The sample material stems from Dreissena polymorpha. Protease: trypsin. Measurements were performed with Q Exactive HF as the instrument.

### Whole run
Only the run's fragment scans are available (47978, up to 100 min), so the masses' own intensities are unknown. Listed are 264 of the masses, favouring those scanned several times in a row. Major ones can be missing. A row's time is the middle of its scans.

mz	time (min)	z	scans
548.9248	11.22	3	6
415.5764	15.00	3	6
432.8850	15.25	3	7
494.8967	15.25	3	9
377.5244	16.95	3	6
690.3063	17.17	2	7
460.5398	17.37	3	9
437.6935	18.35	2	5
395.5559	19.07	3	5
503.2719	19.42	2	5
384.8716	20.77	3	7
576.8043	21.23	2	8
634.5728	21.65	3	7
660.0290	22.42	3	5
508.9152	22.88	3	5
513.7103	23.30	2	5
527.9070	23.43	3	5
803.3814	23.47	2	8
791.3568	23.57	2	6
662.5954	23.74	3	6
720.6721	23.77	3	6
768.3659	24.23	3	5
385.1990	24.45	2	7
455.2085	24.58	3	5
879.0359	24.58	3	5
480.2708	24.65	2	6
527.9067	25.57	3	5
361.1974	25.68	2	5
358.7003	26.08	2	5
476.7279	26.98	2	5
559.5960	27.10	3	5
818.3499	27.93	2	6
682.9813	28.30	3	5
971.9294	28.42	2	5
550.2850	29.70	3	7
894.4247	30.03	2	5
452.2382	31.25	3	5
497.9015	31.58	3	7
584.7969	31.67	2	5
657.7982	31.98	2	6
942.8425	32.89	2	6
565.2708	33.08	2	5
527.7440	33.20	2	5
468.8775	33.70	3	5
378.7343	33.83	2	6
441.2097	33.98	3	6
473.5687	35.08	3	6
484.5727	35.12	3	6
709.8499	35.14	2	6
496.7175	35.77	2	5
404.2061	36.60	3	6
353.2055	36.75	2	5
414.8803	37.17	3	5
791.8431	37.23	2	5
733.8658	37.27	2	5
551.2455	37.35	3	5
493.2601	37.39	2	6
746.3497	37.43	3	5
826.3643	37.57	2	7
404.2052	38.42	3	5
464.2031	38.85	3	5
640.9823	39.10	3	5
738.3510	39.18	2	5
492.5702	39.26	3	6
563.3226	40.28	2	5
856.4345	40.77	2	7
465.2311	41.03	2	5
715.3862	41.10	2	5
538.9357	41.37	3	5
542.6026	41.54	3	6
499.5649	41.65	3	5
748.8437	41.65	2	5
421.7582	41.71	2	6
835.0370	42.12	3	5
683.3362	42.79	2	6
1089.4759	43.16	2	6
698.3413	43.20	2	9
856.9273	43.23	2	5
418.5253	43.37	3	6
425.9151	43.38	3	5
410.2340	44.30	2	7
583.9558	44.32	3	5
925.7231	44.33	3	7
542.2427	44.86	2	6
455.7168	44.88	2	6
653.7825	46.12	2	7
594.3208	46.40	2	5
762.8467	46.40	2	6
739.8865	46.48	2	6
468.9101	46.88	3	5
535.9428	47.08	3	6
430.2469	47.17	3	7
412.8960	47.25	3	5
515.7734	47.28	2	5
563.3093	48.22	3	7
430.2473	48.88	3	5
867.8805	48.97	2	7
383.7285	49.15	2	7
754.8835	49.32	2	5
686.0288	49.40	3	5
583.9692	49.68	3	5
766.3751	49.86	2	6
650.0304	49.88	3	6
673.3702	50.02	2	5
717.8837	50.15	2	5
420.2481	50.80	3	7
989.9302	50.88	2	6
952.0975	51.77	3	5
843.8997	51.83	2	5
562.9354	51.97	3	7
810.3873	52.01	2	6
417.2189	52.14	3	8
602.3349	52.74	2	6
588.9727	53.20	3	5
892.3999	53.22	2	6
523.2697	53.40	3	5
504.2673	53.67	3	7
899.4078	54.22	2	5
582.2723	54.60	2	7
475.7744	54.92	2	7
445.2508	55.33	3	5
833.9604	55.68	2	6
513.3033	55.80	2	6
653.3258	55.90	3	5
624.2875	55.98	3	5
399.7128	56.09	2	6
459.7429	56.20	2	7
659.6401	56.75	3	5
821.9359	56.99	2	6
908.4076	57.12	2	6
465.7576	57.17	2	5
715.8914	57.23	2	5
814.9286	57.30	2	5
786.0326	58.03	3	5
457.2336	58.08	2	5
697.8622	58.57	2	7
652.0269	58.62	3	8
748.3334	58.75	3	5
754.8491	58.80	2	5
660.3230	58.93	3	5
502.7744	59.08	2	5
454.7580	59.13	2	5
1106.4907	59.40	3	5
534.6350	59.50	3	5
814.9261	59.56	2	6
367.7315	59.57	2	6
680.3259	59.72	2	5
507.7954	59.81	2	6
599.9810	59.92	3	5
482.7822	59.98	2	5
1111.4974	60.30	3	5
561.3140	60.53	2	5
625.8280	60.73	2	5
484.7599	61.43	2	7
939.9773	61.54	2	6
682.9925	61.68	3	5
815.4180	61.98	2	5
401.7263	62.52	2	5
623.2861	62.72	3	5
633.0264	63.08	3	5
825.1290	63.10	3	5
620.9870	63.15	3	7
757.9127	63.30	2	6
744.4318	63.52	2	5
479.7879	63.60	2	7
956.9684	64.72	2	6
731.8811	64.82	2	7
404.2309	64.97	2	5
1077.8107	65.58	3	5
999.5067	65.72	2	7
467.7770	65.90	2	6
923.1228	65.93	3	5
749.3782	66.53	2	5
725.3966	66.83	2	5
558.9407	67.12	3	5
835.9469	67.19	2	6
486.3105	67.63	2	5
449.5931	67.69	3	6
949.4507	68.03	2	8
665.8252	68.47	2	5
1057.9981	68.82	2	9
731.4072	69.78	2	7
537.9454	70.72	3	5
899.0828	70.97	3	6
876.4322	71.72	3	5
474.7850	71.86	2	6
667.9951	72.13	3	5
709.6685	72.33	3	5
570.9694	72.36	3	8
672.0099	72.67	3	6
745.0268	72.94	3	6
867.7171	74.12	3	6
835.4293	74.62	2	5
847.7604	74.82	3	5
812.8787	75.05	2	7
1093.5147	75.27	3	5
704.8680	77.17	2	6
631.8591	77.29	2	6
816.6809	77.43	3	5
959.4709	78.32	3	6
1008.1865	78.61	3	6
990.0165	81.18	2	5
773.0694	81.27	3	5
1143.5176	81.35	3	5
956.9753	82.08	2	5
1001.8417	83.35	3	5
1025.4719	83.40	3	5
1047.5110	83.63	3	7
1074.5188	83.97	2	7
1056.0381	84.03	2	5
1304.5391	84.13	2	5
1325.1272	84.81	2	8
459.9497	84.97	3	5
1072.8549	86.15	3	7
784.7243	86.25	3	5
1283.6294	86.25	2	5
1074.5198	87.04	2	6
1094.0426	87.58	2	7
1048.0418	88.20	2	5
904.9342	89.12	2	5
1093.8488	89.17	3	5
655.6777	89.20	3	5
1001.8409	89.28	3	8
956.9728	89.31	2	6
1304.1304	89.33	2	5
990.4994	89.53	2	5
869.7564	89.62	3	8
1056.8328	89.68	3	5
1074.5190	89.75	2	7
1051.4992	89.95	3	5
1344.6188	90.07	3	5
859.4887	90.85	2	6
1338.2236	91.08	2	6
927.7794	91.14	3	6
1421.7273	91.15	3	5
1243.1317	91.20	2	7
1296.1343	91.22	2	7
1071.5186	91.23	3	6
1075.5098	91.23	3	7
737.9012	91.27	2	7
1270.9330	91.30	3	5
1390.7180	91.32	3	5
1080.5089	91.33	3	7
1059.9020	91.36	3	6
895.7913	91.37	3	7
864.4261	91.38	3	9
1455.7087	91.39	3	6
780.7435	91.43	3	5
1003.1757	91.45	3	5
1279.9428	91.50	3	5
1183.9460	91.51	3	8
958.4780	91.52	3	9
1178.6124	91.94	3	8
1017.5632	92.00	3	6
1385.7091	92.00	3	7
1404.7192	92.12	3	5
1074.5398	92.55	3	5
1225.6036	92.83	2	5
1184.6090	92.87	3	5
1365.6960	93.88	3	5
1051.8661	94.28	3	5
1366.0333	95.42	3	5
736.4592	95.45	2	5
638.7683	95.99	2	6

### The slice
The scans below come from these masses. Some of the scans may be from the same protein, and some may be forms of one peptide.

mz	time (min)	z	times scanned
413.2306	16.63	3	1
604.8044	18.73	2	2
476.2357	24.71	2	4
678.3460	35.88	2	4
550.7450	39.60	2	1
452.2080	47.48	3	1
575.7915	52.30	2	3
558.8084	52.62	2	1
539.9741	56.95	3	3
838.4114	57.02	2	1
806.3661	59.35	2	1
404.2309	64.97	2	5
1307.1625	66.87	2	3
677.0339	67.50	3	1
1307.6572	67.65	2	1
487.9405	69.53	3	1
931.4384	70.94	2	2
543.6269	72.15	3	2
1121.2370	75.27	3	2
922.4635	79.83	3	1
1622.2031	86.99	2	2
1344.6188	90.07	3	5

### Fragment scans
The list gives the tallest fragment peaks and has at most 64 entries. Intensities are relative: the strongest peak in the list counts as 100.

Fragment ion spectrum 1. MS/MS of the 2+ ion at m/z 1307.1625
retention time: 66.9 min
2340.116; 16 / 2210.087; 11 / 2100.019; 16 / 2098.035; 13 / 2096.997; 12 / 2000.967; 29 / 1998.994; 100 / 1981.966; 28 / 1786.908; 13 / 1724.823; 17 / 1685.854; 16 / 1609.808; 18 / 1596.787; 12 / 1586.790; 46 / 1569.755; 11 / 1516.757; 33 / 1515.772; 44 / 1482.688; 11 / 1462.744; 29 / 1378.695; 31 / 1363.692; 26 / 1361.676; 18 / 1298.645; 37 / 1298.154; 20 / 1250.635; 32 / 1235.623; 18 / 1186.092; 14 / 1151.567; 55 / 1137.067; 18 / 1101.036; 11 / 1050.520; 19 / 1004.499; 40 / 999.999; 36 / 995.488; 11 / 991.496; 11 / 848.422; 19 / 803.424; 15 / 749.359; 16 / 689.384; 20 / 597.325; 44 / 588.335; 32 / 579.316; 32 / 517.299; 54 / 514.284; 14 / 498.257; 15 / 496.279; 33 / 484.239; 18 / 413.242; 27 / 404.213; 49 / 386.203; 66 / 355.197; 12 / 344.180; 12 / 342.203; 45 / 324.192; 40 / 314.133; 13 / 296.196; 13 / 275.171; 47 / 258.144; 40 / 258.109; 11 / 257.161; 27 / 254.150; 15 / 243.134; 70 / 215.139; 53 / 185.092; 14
Ions assigned:
m/z 215.139: a2
m/z 243.134: b2
m/z 257.161: y2-H2O
m/z 258.109: int(EQ)
m/z 258.144: y2-NH3
m/z 275.171: y2
m/z 314.133: int(TPD)
m/z 324.192: b3-H2O
m/z 342.203: b3
m/z 386.203: y3-H2O
m/z 404.213: y3
m/z 413.242: b4
m/z 484.239: int(PDTVA)
m/z 496.279: b5-H2O
m/z 514.284: b5
m/z 517.299: y4
m/z 588.335: y5
m/z 597.325: b6-H2O
m/z 689.384: y6
m/z 803.424: y7
m/z 991.496: y18-NH3²⁺
m/z 999.999: y18²⁺
m/z 1004.499: y9
m/z 1050.520: y19²⁺
m/z 1101.036: y20²⁺
m/z 1151.567: y10
m/z 1186.092: y22²⁺
m/z 1235.623: b12
m/z 1250.635: y11
m/z 1298.154: p-H2O²⁺
m/z 1298.645: p-NH3²⁺
m/z 1361.676: y12-NH3
m/z 1363.692: b13
m/z 1378.695: y12
m/z 1462.744: b14
m/z 1515.772: y13
m/z 1569.755: y14-NH3
m/z 1586.790: y14
m/z 1609.808: b15
m/z 1685.854: y15
m/z 1786.908: y16
m/z 1981.966: y18-NH3
m/z 1998.994: y18
m/z 2096.997: b20
m/z 2100.019: y19
m/z 2210.087: b21
Top hit: EIVATTPDTVAHQVFSNNTAIEQK
Match confidence: very strong, 99%
Source protein: Jacalin-type lectin domain-containing protein (DPMN_032081, A0A9D4M163)

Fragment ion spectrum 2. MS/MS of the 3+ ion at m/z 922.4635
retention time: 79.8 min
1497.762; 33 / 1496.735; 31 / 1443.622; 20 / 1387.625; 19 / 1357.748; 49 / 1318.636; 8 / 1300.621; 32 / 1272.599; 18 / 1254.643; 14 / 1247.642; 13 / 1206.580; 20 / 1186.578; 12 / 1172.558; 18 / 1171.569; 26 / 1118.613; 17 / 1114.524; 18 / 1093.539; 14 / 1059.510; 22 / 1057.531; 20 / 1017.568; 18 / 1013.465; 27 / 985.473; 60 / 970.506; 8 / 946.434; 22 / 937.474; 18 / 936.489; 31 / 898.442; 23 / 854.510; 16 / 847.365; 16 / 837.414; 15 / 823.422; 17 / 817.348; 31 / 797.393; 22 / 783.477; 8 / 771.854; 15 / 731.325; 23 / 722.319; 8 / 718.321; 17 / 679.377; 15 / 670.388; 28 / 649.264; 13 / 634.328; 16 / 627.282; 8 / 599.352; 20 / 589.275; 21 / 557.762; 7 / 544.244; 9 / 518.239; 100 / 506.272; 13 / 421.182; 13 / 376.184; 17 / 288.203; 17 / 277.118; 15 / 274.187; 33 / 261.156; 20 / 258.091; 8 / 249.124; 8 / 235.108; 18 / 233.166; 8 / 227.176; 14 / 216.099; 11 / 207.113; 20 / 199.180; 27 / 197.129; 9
Ions assigned:
m/z 199.180: a2
m/z 227.176: b2
m/z 288.203: y2
m/z 506.272: y4
m/z 634.328: y5
m/z 797.393: y6
m/z 898.442: y7
m/z 985.473: y8
m/z 1272.599: y10
m/z 1387.625: y11
Top hit: LLPGYKDLYVSQDTWSTYQSMLR isolated at M+1
Match confidence: strong, 90%
Source protein: Phospholipase B-like (DPMN_083818, A0A9D4BIT9)

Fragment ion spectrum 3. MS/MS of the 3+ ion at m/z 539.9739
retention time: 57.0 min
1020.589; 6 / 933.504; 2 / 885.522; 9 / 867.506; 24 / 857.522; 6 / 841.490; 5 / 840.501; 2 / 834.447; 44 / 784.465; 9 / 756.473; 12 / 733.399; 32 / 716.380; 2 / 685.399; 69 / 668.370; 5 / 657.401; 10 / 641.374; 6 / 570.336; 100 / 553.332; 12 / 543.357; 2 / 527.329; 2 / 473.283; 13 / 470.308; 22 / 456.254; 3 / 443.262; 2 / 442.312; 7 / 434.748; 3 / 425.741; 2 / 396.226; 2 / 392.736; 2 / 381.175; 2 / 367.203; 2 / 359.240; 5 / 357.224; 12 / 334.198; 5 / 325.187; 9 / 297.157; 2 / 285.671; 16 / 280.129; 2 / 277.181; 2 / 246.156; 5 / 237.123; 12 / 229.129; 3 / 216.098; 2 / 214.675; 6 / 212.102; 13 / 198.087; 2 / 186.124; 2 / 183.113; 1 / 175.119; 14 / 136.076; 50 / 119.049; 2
Ions assigned:
m/z 136.076: immonium Y
m/z 175.119: y1
m/z 198.087: int(TN-H2O)
m/z 212.102: int(PN)
m/z 216.098: int(TN)
m/z 229.129: y2-NH3
m/z 246.156: y2
m/z 285.671: y5²⁺
m/z 325.187: int(PNL)
m/z 334.198: b6-H2O²⁺
m/z 357.224: b3
m/z 359.240: y3
m/z 367.203: y6²⁺
m/z 392.736: b7²⁺
m/z 396.226: int(PNLA)
m/z 434.748: b8-NH3²⁺
m/z 442.312: a4
m/z 443.262: b8²⁺
m/z 456.254: y4-NH3
m/z 470.308: b4
m/z 473.283: y4
m/z 570.336: y5
m/z 657.401: a6
m/z 668.370: b6-NH3
m/z 685.399: b6
m/z 733.399: y6
m/z 756.473: a7
m/z 784.465: b7
m/z 834.447: y7
m/z 857.522: a8
m/z 867.506: b8-H2O
m/z 885.522: b8
Top hit: RSILTNVTYPNLAR
Match confidence: very strong, 99%
Source protein: Jacalin-type lectin domain-containing protein (DPMN_032081, A0A9D4M163)

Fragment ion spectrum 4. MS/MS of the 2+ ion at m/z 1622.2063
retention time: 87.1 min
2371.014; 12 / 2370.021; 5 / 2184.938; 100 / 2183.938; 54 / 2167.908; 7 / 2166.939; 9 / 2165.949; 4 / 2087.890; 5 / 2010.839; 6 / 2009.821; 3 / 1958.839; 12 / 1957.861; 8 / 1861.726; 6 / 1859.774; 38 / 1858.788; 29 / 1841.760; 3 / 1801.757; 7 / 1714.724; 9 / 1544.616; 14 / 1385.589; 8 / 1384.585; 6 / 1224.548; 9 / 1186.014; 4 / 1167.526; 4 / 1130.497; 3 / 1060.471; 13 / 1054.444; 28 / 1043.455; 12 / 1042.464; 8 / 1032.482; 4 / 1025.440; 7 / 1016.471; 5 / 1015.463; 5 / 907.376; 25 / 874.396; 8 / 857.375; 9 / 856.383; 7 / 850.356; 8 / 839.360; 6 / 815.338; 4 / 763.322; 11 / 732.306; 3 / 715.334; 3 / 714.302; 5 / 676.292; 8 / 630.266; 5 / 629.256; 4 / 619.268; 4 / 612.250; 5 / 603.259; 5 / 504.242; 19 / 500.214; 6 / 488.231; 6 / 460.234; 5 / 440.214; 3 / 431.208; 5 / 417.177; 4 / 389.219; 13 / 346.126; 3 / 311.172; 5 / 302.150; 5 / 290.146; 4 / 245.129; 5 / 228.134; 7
Ions assigned:
m/z 228.134: b2
m/z 245.129: int(PF)
m/z 290.146: y2
m/z 302.150: int(GPF)
m/z 311.172: b3-H2O
m/z 346.126: int(TED)
m/z 389.219: y3
m/z 417.177: int(DGPF)
m/z 431.208: int(PFW)
m/z 440.214: b4-H2O
m/z 488.231: int(GPFW)
m/z 504.242: y4
m/z 619.268: y5
m/z 630.266: b6
m/z 676.292: y6
m/z 763.322: y7
m/z 850.356: y8
m/z 856.383: b8-H2O
m/z 857.375: b8-NH3
m/z 874.396: b8
m/z 907.376: y9
m/z 1032.482: a9
m/z 1042.464: b9-H2O
m/z 1043.455: b9-NH3
m/z 1054.444: y10
m/z 1060.471: b9
m/z 1167.526: y11
m/z 1224.548: y12
m/z 1384.585: y13
m/z 1385.589: y13 13C
m/z 1544.616: y14
m/z 1714.724: y16
m/z 1801.757: y17
m/z 1841.760: y18-NH3
m/z 1858.788: y18
m/z 1957.861: y19
m/z 2165.949: y21-H2O
m/z 2166.939: y21-H2O 13C
m/z 2183.938: y21
m/z 2184.938: y21 13C
m/z 2370.021: y22
m/z 2371.014: y22 13C
Top hit: NLTEDGPFWPEVGSGIC[Carbamidomethyl]C[Carbamidomethyl]GIFGSSGDDVDR
Match confidence: very strong, 99%
Source protein: Jacalin-type lectin domain-containing protein (DPMN_032081, A0A9D4M163)

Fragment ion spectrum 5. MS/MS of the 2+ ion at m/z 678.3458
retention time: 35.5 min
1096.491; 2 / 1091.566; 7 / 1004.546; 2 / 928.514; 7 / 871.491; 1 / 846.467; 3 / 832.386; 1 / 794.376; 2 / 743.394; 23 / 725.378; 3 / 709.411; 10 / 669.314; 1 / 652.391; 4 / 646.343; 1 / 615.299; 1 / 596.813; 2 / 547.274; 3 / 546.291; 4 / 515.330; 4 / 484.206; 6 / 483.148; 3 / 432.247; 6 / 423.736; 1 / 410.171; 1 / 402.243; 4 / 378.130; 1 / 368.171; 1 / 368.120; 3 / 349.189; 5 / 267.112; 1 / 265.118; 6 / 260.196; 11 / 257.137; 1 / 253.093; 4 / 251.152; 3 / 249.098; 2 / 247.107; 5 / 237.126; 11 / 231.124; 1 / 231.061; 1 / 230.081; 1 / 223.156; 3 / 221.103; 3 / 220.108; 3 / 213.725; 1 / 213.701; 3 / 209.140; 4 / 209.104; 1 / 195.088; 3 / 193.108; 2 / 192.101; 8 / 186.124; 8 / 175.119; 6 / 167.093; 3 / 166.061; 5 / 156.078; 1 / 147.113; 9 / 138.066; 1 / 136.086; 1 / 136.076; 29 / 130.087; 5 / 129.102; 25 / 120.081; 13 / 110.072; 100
Ions assigned: no assignments
Top hit: unidentified

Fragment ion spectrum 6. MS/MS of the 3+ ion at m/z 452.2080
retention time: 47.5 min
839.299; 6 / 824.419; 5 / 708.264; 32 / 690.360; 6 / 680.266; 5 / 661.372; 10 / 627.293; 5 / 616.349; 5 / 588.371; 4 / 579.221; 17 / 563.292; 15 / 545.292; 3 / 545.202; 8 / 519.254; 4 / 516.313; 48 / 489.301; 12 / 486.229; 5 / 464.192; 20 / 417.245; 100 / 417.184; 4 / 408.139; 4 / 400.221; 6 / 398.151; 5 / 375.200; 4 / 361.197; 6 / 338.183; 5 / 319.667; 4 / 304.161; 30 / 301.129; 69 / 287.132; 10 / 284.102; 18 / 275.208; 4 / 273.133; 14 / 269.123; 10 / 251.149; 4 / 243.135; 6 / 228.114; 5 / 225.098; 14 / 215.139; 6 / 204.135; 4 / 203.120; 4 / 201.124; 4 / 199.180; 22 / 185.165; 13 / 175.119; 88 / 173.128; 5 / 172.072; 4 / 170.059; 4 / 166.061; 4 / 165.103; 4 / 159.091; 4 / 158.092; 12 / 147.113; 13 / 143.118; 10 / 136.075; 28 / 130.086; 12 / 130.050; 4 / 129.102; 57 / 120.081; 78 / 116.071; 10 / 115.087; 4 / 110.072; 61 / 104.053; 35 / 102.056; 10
Ions assigned:
m/z 102.056: immonium E
m/z 104.053: immonium M
m/z 110.072: immonium H
m/z 136.075: immonium Y
m/z 158.092: y1-NH3
m/z 175.119: y1
m/z 215.139: int(LE-CO)
m/z 243.135: int(LE)
m/z 273.133: a2
m/z 287.132: y2-NH3
m/z 301.129: b2
m/z 304.161: y2
m/z 400.221: y3-NH3
m/z 408.139: int(YDE)
m/z 417.245: y3
m/z 464.192: b3
m/z 516.313: y4
m/z 545.202: int(HYDE)
m/z 579.221: b4
m/z 680.266: a5
m/z 708.264: b5
m/z 839.299: b6
Top hit: YHYDEMVLER
Match confidence: very strong, 99%
Source protein: C1q domain-containing protein (DPMN_138144, A0A9D4JFC2)

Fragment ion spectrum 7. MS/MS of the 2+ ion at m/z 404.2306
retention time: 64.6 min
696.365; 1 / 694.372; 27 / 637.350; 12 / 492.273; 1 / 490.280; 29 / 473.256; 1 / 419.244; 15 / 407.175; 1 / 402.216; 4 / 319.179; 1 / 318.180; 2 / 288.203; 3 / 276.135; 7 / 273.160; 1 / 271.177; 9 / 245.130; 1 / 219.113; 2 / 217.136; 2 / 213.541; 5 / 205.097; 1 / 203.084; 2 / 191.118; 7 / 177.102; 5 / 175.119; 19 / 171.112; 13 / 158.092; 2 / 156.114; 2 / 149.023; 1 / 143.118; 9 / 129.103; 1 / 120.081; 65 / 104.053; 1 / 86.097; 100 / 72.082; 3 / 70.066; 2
Ions assigned:
m/z 86.097: immonium L/I
m/z 104.053: immonium M
m/z 120.081: immonium F
m/z 143.118: a2
m/z 158.092: y1-NH3
m/z 171.112: b2
m/z 175.119: y1
m/z 177.102: int(GF-CO)
m/z 191.118: int(FA-CO)
m/z 203.084: int(AM)
m/z 205.097: int(GF)
m/z 217.136: int(ML-CO)
m/z 219.113: int(FA)
m/z 245.130: int(ML)
m/z 271.177: y2-NH3
m/z 276.135: int(GFA)
m/z 288.203: y2
m/z 318.180: b3
m/z 319.179: y5²⁺
m/z 402.216: y3-NH3
m/z 407.175: int(GFAM)
m/z 419.244: y3
m/z 473.256: y4-NH3
m/z 490.280: y4
m/z 637.350: y5
m/z 694.372: y6
Top hit: LGFAMLR
Match confidence: very strong, 99%
Source protein: Jacalin-type lectin domain-containing protein (DPMN_032081, A0A9D4M163)

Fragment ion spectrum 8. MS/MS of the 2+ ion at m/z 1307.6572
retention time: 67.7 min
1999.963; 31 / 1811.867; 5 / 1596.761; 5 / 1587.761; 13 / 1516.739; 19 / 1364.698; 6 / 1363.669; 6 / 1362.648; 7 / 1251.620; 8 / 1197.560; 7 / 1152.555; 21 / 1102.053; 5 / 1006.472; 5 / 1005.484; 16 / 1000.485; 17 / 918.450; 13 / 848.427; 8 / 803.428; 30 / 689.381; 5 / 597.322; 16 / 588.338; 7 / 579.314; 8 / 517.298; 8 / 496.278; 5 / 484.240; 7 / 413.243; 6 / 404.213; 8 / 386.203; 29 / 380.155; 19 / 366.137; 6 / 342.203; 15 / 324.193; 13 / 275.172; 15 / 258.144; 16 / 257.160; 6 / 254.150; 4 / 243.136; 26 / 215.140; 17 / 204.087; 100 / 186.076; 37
Compared with scan 1, the neutral mass is about 0.99 Da heavier. Shared peaks include scan 1's b4, b13, y2, y3, y4, y5, y6 and y7. Shifted by that mass: scan 1's y9 to 1005.484, y10 to 1152.555, y11 to 1251.620, y13 to 1516.739, y14 to 1587.761.
Ions assigned:
m/z 215.140: a2
m/z 243.136: b2
m/z 257.160: y2-H2O
m/z 258.144: y2-NH3
m/z 275.172: y2
m/z 324.193: b3-H2O
m/z 342.203: b3
m/z 386.203: y3-H2O
m/z 404.213: y3
m/z 413.243: b4
m/z 484.240: int(PDTVA)
m/z 496.278: b5-H2O
m/z 517.298: y4
m/z 588.338: y5
m/z 597.322: b6-H2O
m/z 689.381: y6
m/z 803.428: y7
m/z 918.450: y8
m/z 1000.485: y18²⁺
m/z 1005.484: y9
m/z 1152.555: y10
m/z 1251.620: y11
m/z 1362.648: y12-NH3
m/z 1363.669: b13
m/z 1516.739: y13
m/z 1587.761: y14
m/z 1811.867: b17
m/z 1999.963: y18
Top hit: EIVATTPDTVAHQVFSN[Deamidated]NTAIEQK
Match confidence: very strong, 98%
Source protein: Jacalin-type lectin domain-containing protein (DPMN_032081, A0A9D4M163)

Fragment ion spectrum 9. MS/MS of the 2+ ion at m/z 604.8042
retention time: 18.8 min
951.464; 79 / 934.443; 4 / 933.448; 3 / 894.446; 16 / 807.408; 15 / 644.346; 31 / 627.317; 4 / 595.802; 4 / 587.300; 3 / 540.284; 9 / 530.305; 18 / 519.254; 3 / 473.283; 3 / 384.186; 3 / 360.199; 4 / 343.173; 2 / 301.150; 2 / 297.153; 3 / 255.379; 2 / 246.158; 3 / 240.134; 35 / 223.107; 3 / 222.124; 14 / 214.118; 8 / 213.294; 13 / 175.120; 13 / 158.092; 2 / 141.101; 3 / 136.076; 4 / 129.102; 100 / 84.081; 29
Ions assigned:
m/z 84.081: immonium K-NH3
m/z 136.076: immonium Y
m/z 158.092: y1-NH3
m/z 175.120: y1
m/z 240.134: b2-H2O
m/z 246.158: y2
m/z 297.153: b3-H2O
m/z 343.173: y3-NH3
m/z 360.199: y3
m/z 384.186: b4-H2O
m/z 473.283: y4
m/z 530.305: y5
m/z 540.284: y10²⁺
m/z 595.802: p-H2O²⁺
m/z 627.317: y6-NH3
m/z 644.346: y6
m/z 807.408: y7
m/z 894.446: y8
m/z 933.448: y9-H2O
m/z 934.443: y9-NH3
m/z 951.464: y9
Top hit: EKGSYNGLNAR
Match confidence: very strong, 99%
Source protein: Jacalin-type lectin domain-containing protein (DPMN_032081, A0A9D4M163)

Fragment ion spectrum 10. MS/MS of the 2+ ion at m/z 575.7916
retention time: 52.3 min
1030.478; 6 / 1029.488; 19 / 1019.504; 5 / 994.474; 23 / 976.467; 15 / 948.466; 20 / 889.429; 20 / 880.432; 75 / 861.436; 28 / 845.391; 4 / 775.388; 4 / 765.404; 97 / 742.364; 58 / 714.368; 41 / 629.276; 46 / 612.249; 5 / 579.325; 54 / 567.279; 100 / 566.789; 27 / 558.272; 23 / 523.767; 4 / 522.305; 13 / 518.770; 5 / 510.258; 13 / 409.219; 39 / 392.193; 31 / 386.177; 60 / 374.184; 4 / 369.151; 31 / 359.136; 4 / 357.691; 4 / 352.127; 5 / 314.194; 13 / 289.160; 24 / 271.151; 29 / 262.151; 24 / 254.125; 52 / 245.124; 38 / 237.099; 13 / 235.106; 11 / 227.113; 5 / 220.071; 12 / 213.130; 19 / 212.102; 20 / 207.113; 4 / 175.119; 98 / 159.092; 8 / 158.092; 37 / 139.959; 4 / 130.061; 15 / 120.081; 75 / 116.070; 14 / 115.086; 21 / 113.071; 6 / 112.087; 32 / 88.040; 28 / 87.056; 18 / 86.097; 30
Ions assigned:
m/z 86.097: immonium L/I
m/z 87.056: a1
m/z 88.040: immonium D
m/z 112.087: immonium R-NH3
m/z 120.081: immonium F
m/z 158.092: y1-NH3
m/z 159.092: immonium W
m/z 175.119: y1
m/z 207.113: int(FS-CO)
m/z 235.106: int(FS)
m/z 245.124: y2-NH3
m/z 254.125: b2-NH3
m/z 262.151: y2
m/z 271.151: b2
m/z 359.136: int(DWG)
m/z 369.151: b3-NH3
m/z 386.177: b3
m/z 392.193: y3-NH3
m/z 409.219: y3
m/z 510.258: y8-NH3²⁺
m/z 518.770: y8²⁺
m/z 522.305: y4
m/z 566.789: p-H2O²⁺
m/z 567.279: p-NH3²⁺
m/z 579.325: y5
m/z 612.249: b5-NH3
m/z 629.276: b5
m/z 714.368: a6
m/z 742.364: b6
m/z 765.404: y6
m/z 861.436: a7
m/z 880.432: y7
m/z 889.429: b7
m/z 948.466: a8
m/z 976.467: b8
m/z 1019.504: y8-NH3
Top hit: NRDWGIFSR
Match confidence: very strong, 99%
Source protein: Jacalin-type lectin domain-containing protein (DPMN_032081, A0A9D4M163)

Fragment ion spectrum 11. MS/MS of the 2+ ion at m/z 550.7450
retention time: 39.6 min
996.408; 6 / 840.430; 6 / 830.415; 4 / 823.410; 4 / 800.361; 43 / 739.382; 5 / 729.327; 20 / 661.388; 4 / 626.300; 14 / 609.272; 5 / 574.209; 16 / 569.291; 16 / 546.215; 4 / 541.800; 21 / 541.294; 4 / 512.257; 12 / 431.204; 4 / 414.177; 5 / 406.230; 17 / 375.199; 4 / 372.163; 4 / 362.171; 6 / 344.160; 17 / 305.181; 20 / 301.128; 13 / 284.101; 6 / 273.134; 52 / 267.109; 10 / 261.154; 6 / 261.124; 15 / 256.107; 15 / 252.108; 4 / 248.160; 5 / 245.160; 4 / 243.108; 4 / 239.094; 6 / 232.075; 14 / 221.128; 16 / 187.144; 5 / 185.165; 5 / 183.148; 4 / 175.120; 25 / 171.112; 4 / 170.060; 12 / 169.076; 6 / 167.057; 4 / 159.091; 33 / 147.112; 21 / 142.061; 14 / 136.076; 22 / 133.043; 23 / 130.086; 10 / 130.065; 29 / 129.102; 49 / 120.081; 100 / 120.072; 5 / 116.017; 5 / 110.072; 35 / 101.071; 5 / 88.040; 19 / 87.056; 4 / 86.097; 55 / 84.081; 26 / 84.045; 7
Ions assigned:
m/z 84.081: immonium K-NH3
m/z 87.056: a1
m/z 129.102: y1-H2O
m/z 130.086: y1-NH3
m/z 133.043: immonium C(cam)
m/z 136.076: immonium Y
m/z 147.112: y1
m/z 159.091: immonium W
m/z 248.160: y2
m/z 273.134: a2
m/z 284.101: b2-NH3
m/z 301.128: b2
m/z 305.181: y3
m/z 372.163: b3
m/z 406.230: y4
m/z 569.291: y5
m/z 729.327: y6
m/z 800.361: y7
Top hit: NWAC[Carbamidomethyl]YTGTK
Match confidence: very strong, 99%
Source protein: Dipeptidyl peptidase 1 (DPMN_120443, A0A9D4JS42)

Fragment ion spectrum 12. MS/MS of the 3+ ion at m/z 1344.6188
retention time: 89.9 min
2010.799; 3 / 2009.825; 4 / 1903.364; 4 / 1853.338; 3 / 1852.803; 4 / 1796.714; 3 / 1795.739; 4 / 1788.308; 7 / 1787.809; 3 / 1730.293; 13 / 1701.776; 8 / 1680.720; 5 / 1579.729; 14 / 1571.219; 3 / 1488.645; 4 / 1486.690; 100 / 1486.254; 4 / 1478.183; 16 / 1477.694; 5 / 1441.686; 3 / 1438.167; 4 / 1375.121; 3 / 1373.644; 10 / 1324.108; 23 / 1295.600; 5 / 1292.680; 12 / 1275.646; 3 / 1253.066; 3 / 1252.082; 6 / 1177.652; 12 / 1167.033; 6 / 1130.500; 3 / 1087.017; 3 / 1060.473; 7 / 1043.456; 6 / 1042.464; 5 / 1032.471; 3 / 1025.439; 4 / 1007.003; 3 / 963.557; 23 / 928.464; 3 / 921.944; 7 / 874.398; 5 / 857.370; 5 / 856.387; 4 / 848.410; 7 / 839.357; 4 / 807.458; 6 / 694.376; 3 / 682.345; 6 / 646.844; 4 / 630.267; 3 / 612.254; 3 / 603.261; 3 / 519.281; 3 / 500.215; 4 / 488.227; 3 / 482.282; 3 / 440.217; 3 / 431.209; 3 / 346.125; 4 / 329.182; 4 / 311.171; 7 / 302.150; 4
Relative to scan 4, the neutral mass is about 788.44 Da heavier. Shared peaks include scan 4's b6, b8 and b9. Shifted by that mass: scan 4's y3 to 1177.652 (y10 here), y4 to 1292.680 (y11 here).
Ions assigned:
m/z 302.150: int(GPF)
m/z 311.171: b3-H2O
m/z 329.182: b3
m/z 346.125: int(TED)
m/z 431.209: int(PFW)
m/z 440.217: b4-H2O
m/z 482.282: y8²⁺
m/z 488.227: int(GPFW)
m/z 630.267: b6
m/z 646.844: y11²⁺
m/z 694.376: y6
m/z 807.458: y7
m/z 848.410: y16²⁺
m/z 856.387: b8-H2O
m/z 857.370: b8-NH3
m/z 874.398: b8
m/z 921.944: y17²⁺
m/z 963.557: y8
m/z 1007.003: y19²⁺
m/z 1042.464: b9-H2O
m/z 1043.456: b9-NH3
m/z 1060.473: b9
m/z 1087.017: y20²⁺
m/z 1167.033: y21²⁺
m/z 1177.652: y10
m/z 1252.082: y23²⁺
m/z 1275.646: y11-NH3
m/z 1292.680: y11
m/z 1295.600: y24²⁺
m/z 1324.108: y25²⁺
m/z 1373.644: y26²⁺
m/z 1438.167: y27²⁺
m/z 1477.694: y28-H2O²⁺
m/z 1478.183: y28-NH3²⁺
m/z 1486.690: y28²⁺
m/z 1571.219: y29-NH3²⁺
m/z 1579.729: y29²⁺
m/z 1701.776: y31²⁺
m/z 1730.293: y32²⁺
m/z 1787.809: y33²⁺
m/z 1788.308: y33²⁺ 13C
Top hit: NLTEDGPFWPEVGSGIC[Carbamidomethyl]C[Carbamidomethyl]GIFGSSGDDVDRLGFAMLR
Match confidence: very strong, 99%
Source protein: Jacalin-type lectin domain-containing protein (DPMN_032081, A0A9D4M163)

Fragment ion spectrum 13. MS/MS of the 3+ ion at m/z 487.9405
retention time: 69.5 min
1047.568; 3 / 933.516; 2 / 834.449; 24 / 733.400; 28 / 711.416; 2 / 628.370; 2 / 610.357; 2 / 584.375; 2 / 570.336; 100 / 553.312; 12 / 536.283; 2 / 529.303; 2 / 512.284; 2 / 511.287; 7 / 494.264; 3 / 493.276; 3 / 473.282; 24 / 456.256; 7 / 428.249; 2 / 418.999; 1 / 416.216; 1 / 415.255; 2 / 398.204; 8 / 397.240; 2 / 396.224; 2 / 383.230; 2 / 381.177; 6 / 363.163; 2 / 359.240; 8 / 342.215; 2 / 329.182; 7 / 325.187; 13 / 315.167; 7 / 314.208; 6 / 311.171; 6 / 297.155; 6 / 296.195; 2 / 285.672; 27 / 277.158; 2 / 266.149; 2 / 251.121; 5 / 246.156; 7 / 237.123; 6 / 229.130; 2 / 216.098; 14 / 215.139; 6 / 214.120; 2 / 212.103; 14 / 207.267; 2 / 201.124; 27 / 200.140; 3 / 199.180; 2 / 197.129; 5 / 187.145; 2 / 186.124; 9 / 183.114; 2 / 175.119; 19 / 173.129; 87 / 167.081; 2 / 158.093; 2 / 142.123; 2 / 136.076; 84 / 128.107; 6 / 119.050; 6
Relative to scan 3, this peptide measures about 156.10 Da lighter. Recurring here: that scan's y1, y2, y3, y4, y5, y5²⁺, y6 and y7. Shifted by that mass: scan 3's b3 to 201.124 (b2 here), b4 to 314.208 (b3 here), b6 to 529.303 (b5 here), b7 to 628.370 (b6 here).
Ions assigned:
m/z 136.076: immonium Y
m/z 158.093: y1-NH3
m/z 173.129: a2
m/z 175.119: y1
m/z 183.114: b2-H2O
m/z 186.124: int(NV-CO)
m/z 187.145: int(LT-CO)
m/z 197.129: int(LT-H2O)
m/z 201.124: b2
m/z 212.103: int(PN)
m/z 214.120: int(NV)
m/z 215.139: int(LT)
m/z 216.098: int(TN)
m/z 229.130: y2-NH3
m/z 246.156: y2
m/z 277.158: y5-NH3²⁺
m/z 285.672: y5²⁺
m/z 296.195: b3-H2O
m/z 297.155: int(TNV-H2O)
m/z 311.171: int(LTN-H2O)
m/z 314.208: b3
m/z 315.167: int(TNV)
m/z 325.187: int(PNL)
m/z 329.182: int(LTN)
m/z 342.215: y3-NH3
m/z 359.240: y3
m/z 396.224: int(PNLA)
m/z 415.255: b4
m/z 416.216: int(TNVT)
m/z 428.249: int(LTNV)
m/z 456.256: y4-NH3
m/z 473.282: y4
m/z 511.287: b5-H2O
m/z 529.303: b5
m/z 553.312: y5-NH3
m/z 570.336: y5
m/z 610.357: b6-H2O
m/z 628.370: b6
m/z 733.400: y6
m/z 834.449: y7
m/z 933.516: y8
m/z 1047.568: y9
Top hit: SILTNVTYPNLAR
Match confidence: very strong, 99%
Source protein: Jacalin-type lectin domain-containing protein (DPMN_032081, A0A9D4M163)

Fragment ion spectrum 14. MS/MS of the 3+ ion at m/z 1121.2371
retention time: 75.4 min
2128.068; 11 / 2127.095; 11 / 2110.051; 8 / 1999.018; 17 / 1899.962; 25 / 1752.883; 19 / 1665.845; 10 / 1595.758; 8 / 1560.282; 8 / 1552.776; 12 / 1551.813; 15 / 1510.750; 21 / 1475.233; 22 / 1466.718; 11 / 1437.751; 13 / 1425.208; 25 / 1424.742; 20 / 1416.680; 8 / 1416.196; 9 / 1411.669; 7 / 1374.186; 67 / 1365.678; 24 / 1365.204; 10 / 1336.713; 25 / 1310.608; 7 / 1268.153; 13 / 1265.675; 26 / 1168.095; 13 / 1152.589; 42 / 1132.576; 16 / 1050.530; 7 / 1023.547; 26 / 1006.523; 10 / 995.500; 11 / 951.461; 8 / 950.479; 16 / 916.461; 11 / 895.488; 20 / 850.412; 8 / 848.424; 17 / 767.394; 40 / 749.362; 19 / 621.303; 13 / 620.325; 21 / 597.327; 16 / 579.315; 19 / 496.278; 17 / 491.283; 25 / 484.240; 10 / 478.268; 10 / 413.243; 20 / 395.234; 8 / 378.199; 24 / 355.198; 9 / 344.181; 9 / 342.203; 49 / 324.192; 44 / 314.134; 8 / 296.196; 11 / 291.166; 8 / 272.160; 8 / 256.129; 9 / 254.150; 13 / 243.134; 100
Relative to scan 1, the neutral mass is about 748.38 Da heavier. Shared peaks include that scan's b2, b3 and b4. Moved by the same mass: scan 1's y2 to 1023.547 (y9 here), y3 to 1152.589 (y10 here), y4 to 1265.675 (y11 here), y5 to 1336.713 (y12 here), y6 to 1437.751 (y13 here).
Ions assigned:
m/z 243.134: b2
m/z 254.150: int(VAT-H2O)
m/z 272.160: int(VAT)
m/z 291.166: y3
m/z 314.134: int(TPD)
m/z 324.192: b3-H2O
m/z 342.203: b3
m/z 378.199: y4
m/z 413.243: b4
m/z 484.240: int(PDTVA)
m/z 491.283: y5
m/z 496.278: b5-H2O
m/z 597.327: b6-H2O
m/z 620.325: y6
m/z 621.303: int(PDTVAH)
m/z 767.394: y7
m/z 895.488: y8
m/z 950.479: y17²⁺
m/z 1006.523: y9-NH3
m/z 1023.547: y9
m/z 1132.576: y20²⁺
m/z 1152.589: y10
m/z 1168.095: y21²⁺
m/z 1265.675: y11
m/z 1268.153: y23²⁺
m/z 1336.713: y12
m/z 1365.678: y25-NH3²⁺
m/z 1374.186: y25²⁺
m/z 1416.196: y26-NH3²⁺
m/z 1437.751: y13
m/z 1466.718: y27-NH3²⁺
m/z 1475.233: y27²⁺
m/z 1510.750: y28²⁺
m/z 1551.813: y14
m/z 1560.282: y29²⁺
m/z 1665.845: y15
m/z 1752.883: y16
m/z 1899.962: y17
m/z 1999.018: y18
m/z 2110.051: y19-NH3
Top hit: EIVATTPDTVAHQVFSNNTAIEQKFELSGSK
Match confidence: very strong, 99%
Source protein: Jacalin-type lectin domain-containing protein (DPMN_032081, A0A9D4M163)

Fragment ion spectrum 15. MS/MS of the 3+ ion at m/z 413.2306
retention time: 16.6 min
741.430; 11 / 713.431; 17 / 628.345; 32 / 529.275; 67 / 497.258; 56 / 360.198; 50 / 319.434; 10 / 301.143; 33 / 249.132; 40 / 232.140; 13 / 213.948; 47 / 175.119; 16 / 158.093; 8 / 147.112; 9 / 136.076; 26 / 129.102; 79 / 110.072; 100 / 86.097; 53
Ions assigned:
m/z 86.097: immonium L/I
m/z 110.072: immonium H
m/z 158.093: y1-NH3
m/z 175.119: y1
m/z 232.140: y2
m/z 249.132: y4²⁺
m/z 360.198: y3
m/z 497.258: y4
m/z 529.275: b5
m/z 628.345: b6
m/z 713.431: a7
m/z 741.430: b7
Top hit: SGRVEVLHQGR
Match confidence: very strong, 99%
Source protein: SRCR domain-containing protein (DPMN_034080, A0A9D4M6V2)

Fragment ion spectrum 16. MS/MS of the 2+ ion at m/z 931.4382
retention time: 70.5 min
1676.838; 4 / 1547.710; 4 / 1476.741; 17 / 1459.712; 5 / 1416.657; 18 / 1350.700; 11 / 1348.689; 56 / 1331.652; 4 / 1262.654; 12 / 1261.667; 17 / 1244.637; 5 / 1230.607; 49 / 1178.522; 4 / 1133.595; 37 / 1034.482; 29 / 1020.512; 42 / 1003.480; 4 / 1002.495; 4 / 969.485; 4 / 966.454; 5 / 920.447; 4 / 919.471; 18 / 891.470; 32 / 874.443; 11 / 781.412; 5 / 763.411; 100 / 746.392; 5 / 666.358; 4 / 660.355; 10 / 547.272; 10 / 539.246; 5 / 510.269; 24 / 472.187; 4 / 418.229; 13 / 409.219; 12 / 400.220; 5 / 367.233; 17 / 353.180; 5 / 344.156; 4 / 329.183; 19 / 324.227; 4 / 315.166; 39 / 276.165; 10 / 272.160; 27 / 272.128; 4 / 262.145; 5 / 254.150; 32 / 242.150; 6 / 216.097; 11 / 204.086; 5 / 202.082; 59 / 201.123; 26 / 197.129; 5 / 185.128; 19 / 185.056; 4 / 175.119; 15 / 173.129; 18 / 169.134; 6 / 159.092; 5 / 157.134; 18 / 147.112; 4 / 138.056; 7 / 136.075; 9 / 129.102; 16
Ions assigned: no assignments
Top hit: unassigned

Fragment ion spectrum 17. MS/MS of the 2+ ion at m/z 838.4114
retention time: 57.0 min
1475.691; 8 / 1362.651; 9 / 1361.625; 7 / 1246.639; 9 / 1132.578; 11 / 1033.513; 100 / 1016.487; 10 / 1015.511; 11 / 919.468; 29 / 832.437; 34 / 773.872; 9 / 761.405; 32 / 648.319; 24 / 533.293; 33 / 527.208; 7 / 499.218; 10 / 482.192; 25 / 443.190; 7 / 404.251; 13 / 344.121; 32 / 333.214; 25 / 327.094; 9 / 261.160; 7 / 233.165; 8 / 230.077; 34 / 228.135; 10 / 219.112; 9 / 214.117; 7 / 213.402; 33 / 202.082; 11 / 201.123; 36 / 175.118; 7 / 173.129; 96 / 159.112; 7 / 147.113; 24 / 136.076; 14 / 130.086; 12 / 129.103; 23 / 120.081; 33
Ions assigned:
m/z 129.103: y1-H2O
m/z 130.086: y1-NH3
m/z 147.113: y1
m/z 173.129: a2
m/z 201.123: b2
m/z 202.082: int(NS)
m/z 214.117: int(NV)
m/z 228.135: int(IN)
m/z 230.077: int(ND)
m/z 333.214: y3
m/z 344.121: int(NDN)
m/z 404.251: y4
m/z 443.190: int(NDNV)
m/z 527.208: b5-NH3
m/z 533.293: y5
m/z 648.319: y6
m/z 761.405: y7
m/z 832.437: y8
m/z 919.468: y9
m/z 1015.511: y10-H2O
m/z 1016.487: y10-NH3
m/z 1033.513: y10
m/z 1132.578: y11
m/z 1246.639: y12
m/z 1475.691: y14
Top hit: SINDNVNSALDEASVK
Match confidence: very strong, 99%
Source protein: a variant or close relative of C1q domain-containing protein (DPMN_138144, A0A9D4JFC2)

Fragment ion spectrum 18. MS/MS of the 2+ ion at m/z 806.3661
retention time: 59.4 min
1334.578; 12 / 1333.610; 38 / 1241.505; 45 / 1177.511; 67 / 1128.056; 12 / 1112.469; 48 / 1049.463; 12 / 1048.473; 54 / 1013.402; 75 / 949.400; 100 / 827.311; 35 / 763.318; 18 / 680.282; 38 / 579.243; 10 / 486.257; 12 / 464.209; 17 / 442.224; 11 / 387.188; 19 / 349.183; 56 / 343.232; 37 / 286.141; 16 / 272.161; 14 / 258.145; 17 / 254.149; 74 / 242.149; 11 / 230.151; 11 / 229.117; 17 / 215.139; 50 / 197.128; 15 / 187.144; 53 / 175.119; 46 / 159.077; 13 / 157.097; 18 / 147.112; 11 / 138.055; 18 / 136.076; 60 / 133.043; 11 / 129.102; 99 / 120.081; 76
Ions assigned:
m/z 129.102: int(GV-CO)
m/z 157.097: int(GV)
m/z 159.077: int(TG)
m/z 175.119: y1
m/z 187.144: a2
m/z 197.128: b2-H2O
m/z 215.139: b2
m/z 229.117: int(VE)
m/z 254.149: b3-H2O
m/z 258.145: int(TGV)
m/z 272.161: b3
m/z 286.141: int(GVE)
m/z 349.183: y3
m/z 387.188: int(TGVE)
m/z 464.209: y4
m/z 579.243: y5
m/z 680.282: y6
m/z 763.318: y7-CH4SO
m/z 827.311: y7
m/z 949.400: y8-CH4SO
m/z 1013.402: y8
m/z 1048.473: y9-CH4SO
m/z 1112.469: y9
m/z 1177.511: y10-CH4SO
m/z 1241.505: y10
Top hit: ITGVEVWM[Oxidation]TDDSSR
Match confidence: very strong, 99%
Source protein: a variant or close relative of Jacalin-type lectin domain-containing protein (DPMN_032081, A0A9D4M163)

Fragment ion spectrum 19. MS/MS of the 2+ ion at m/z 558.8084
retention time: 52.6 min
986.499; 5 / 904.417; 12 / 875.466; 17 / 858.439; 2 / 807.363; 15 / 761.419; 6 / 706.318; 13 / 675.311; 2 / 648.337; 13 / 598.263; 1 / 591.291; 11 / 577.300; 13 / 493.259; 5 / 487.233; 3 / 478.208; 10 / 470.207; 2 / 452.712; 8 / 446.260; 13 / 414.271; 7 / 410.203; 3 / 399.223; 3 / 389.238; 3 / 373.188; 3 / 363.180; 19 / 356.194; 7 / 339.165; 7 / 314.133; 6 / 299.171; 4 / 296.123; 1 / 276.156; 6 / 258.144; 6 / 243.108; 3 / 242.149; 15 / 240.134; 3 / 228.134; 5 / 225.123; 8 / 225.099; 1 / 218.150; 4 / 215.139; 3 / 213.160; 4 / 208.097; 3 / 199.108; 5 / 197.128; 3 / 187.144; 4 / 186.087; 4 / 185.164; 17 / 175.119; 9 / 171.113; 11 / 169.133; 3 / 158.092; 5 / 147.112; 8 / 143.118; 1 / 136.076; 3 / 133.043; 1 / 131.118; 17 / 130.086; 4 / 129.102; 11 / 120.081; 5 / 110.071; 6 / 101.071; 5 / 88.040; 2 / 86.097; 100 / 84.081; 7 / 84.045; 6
Ions assigned:
m/z 84.045: immonium E-H2O
m/z 84.081: immonium K-NH3
m/z 86.097: immonium L/I
m/z 101.071: immonium Q
m/z 129.102: y1-H2O
m/z 130.086: y1-NH3
m/z 143.118: int(GL-CO)
m/z 147.112: y1
m/z 171.113: int(GL)
m/z 225.123: b2-NH3
m/z 228.134: int(NL)
m/z 242.149: b2
m/z 243.108: int(QN)
m/z 258.144: y2-H2O
m/z 276.156: y2
m/z 299.171: int(NLA)
m/z 339.165: b3-NH3
m/z 356.194: b3
m/z 373.188: int(LAMG)
m/z 389.238: y3
m/z 446.260: y4
m/z 493.259: y9-H2O²⁺
m/z 577.300: y5
m/z 648.337: y6
m/z 761.419: y7
m/z 858.439: y8-NH3
m/z 875.466: y8
m/z 986.499: y9-NH3
Top hit: IQNLAMGLEK
Match confidence: very strong, 99%
Source protein: C1q domain-containing protein (DPMN_138144, A0A9D4JFC2)

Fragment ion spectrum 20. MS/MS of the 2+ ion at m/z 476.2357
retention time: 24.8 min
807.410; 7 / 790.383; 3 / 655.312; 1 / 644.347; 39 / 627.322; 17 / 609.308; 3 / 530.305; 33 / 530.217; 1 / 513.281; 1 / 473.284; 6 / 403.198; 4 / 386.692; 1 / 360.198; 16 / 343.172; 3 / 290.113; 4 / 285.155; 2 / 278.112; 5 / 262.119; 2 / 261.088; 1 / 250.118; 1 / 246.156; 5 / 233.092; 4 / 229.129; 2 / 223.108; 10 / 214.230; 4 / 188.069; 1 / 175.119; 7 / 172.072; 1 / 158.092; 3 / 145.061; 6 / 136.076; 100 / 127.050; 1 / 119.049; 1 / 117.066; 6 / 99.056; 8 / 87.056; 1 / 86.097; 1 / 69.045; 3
Relative to scan 9, this peptide measures about 257.14 Da lighter. Recurring here: scan 9's y1, y2, y3, y4, y5, y6 and y7.
Ions assigned:
m/z 86.097: immonium L/I
m/z 87.056: immonium N
m/z 117.066: a2
m/z 127.050: b2-H2O
m/z 136.076: immonium Y
m/z 145.061: b2
m/z 158.092: y1-NH3
m/z 172.072: int(NG)
m/z 175.119: y1
m/z 229.129: y2-NH3
m/z 246.156: y2
m/z 250.118: int(YN-CO)
m/z 278.112: int(YN)
m/z 285.155: int(NGL)
m/z 290.113: b3-H2O
m/z 343.172: y3-NH3
m/z 360.198: y3
m/z 473.284: y4
m/z 513.281: y5-NH3
m/z 530.305: y5
m/z 627.322: y6-NH3
m/z 644.347: y6
m/z 790.383: y7-NH3
m/z 807.410: y7
Top hit: GSYNGLNAR
Match confidence: very strong, 99%
Source protein: Jacalin-type lectin domain-containing protein (DPMN_032081, A0A9D4M163)

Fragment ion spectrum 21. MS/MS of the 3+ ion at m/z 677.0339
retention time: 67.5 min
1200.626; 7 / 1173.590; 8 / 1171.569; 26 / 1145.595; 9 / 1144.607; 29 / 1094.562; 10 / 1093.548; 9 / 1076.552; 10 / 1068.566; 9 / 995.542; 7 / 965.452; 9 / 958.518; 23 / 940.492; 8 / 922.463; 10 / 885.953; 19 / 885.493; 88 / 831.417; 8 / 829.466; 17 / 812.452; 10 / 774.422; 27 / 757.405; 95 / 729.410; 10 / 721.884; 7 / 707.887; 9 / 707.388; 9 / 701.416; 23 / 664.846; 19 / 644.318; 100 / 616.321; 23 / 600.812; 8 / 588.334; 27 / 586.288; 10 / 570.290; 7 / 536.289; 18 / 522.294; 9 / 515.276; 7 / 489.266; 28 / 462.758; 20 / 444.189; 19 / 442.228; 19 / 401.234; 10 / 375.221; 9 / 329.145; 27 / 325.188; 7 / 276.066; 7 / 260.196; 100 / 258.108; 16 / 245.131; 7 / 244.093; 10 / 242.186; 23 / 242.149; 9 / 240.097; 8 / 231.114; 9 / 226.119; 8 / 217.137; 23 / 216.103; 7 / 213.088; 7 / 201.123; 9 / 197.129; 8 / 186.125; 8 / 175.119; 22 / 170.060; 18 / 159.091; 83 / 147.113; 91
Ions assigned:
m/z 147.113: y1
m/z 159.091: immonium W
m/z 201.123: b3²⁺
m/z 217.137: a2
m/z 240.097: int(EQ-H2O)
m/z 242.149: int(QI)
m/z 242.186: y2-H2O
m/z 244.093: int(NE)
m/z 245.131: b2
m/z 258.108: int(EQ)
m/z 260.196: y2
m/z 329.145: int(VND)
m/z 375.221: y3
m/z 401.234: b3
m/z 442.228: int(IVND)
m/z 444.189: int(WEQ)
m/z 489.266: y4
m/z 515.276: b4
m/z 536.289: b8²⁺
m/z 588.334: y5
m/z 600.812: b9²⁺
m/z 616.321: a5
m/z 644.318: b5
m/z 664.846: b10²⁺
m/z 701.416: y6
m/z 729.410: a6
m/z 757.405: b6
m/z 812.452: y7-NH3
m/z 829.466: y7
m/z 885.493: b7
m/z 940.492: y8-H2O
m/z 958.518: y8
m/z 1144.607: y9
m/z 1200.626: b9
Top hit: MIRNEIKWEQIVNDIK
Match confidence: very strong, 99%
Source protein: C1q domain-containing protein (DPMN_138144, A0A9D4JFC2)

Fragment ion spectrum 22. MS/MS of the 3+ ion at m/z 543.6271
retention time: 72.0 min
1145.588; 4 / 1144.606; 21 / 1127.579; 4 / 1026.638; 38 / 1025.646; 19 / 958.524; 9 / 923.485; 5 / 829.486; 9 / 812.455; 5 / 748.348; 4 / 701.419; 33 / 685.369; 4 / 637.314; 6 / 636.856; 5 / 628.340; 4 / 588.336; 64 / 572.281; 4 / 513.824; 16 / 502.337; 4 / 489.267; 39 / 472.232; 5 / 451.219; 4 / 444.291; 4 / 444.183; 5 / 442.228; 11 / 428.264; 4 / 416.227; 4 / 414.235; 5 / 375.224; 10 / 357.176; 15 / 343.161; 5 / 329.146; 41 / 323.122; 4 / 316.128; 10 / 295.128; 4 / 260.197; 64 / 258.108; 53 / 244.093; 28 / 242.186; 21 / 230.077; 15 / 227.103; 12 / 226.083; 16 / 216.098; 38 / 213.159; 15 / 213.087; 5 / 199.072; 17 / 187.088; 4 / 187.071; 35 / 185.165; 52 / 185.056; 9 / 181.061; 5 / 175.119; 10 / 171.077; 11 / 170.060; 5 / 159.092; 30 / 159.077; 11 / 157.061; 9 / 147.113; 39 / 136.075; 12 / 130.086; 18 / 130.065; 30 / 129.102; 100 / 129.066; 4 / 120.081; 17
Relative to scan 21, the neutral mass is about 400.22 Da lighter. Shared peaks include scan 21's y1, y2, y3, y4, y5, y6, y8 and y9. Moved by the same mass: that scan's b5 to 244.093 (b2 here), b6 to 357.176 (b3 here).
Ions assigned:
m/z 129.102: y1-H2O
m/z 130.086: y1-NH3
m/z 147.113: y1
m/z 159.092: immonium W
m/z 185.165: int(IV-CO)
m/z 213.159: int(IV)
m/z 216.098: a2
m/z 226.083: b2-H2O
m/z 230.077: int(ND)
m/z 242.186: y2-H2O
m/z 244.093: b2
m/z 258.108: int(EQ)
m/z 260.197: y2
m/z 316.128: int(WE)
m/z 329.146: int(VND)
m/z 343.161: int(NDI)
m/z 357.176: b3
m/z 375.224: y3
m/z 428.264: int(IKW)
m/z 442.228: int(IVND)
m/z 489.267: y4
m/z 572.281: int(KWEQ)
m/z 588.336: y5
m/z 628.340: y10-NH3²⁺
m/z 636.856: y10²⁺
m/z 701.419: y6
m/z 812.455: y7-NH3
m/z 829.486: y7
m/z 958.524: y8
m/z 1127.579: y9-NH3
m/z 1144.606: y9
Top hit: NEIKWEQIVNDIK
Match confidence: very strong, 99%
Source protein: C1q domain-containing protein (DPMN_138144, A0A9D4JFC2)

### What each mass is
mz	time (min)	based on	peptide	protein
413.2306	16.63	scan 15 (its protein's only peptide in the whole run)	SGRVEVLHQGR	SRCR domain-containing protein (A0A9D4M6V2) (rests on one peptide)
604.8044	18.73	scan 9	EKGSYNGLNAR	Jacalin-type lectin domain-containing protein (A0A9D4M163)
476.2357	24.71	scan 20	GSYNGLNAR	Jacalin-type lectin domain-containing protein (A0A9D4M163)
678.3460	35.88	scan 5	unknown	-
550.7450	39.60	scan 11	NWAC[Carbamidomethyl]YTGTK	Dipeptidyl peptidase 1 (A0A9D4JS42)
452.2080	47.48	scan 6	YHYDEMVLER	C1q domain-containing protein (A0A9D4JFC2)
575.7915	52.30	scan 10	NRDWGIFSR	Jacalin-type lectin domain-containing protein (A0A9D4M163)
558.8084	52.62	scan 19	IQNLAMGLEK	C1q domain-containing protein (A0A9D4JFC2)
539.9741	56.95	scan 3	RSILTNVTYPNLAR	Jacalin-type lectin domain-containing protein (A0A9D4M163)
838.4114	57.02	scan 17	SINDNVNSALDEASVK	a variant or close relative of C1q domain-containing protein (A0A9D4JFC2)
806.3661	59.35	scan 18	ITGVEVWM[Oxidation]TDDSSR	a variant or close relative of Jacalin-type lectin domain-containing protein (A0A9D4M163)
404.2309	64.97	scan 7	LGFAMLR	Jacalin-type lectin domain-containing protein (A0A9D4M163)
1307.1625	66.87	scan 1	EIVATTPDTVAHQVFSNNTAIEQK	Jacalin-type lectin domain-containing protein (A0A9D4M163)
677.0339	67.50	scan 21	MIRNEIKWEQIVNDIK	C1q domain-containing protein (A0A9D4JFC2)
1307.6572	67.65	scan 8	EIVATTPDTVAHQVFSN[Deamidated]NTAIEQK	Jacalin-type lectin domain-containing protein (A0A9D4M163)
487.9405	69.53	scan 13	SILTNVTYPNLAR	Jacalin-type lectin domain-containing protein (A0A9D4M163)
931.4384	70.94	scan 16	unknown	-
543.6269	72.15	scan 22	NEIKWEQIVNDIK	C1q domain-containing protein (A0A9D4JFC2)
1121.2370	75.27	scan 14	EIVATTPDTVAHQVFSNNTAIEQKFELSGSK	Jacalin-type lectin domain-containing protein (A0A9D4M163)
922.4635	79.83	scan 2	LLPGYKDLYVSQDTWSTYQSMLR isolated at M+1	Phospholipase B-like (A0A9D4BIT9)
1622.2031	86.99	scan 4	NLTEDGPFWPEVGSGIC[Carbamidomethyl]C[Carbamidomethyl]GIFGSSGDDVDR	Jacalin-type lectin domain-containing protein (A0A9D4M163)
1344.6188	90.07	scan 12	NLTEDGPFWPEVGSGIC[Carbamidomethyl]C[Carbamidomethyl]GIFGSSGDDVDRLGFAMLR	Jacalin-type lectin domain-containing protein (A0A9D4M163)

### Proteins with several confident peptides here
- Scans 1, 3, 4, 7, 8, 9, 10, 12, 13, 14, 18 and 20: 11 peptides of Jacalin-type lectin domain-containing protein (DPMN_032081, A0A9D4M163) or of its close relatives.
- Scans 6, 17, 19, 21 and 22: 5 peptides of C1q domain-containing protein (DPMN_138144, A0A9D4JFC2) or of its close relatives.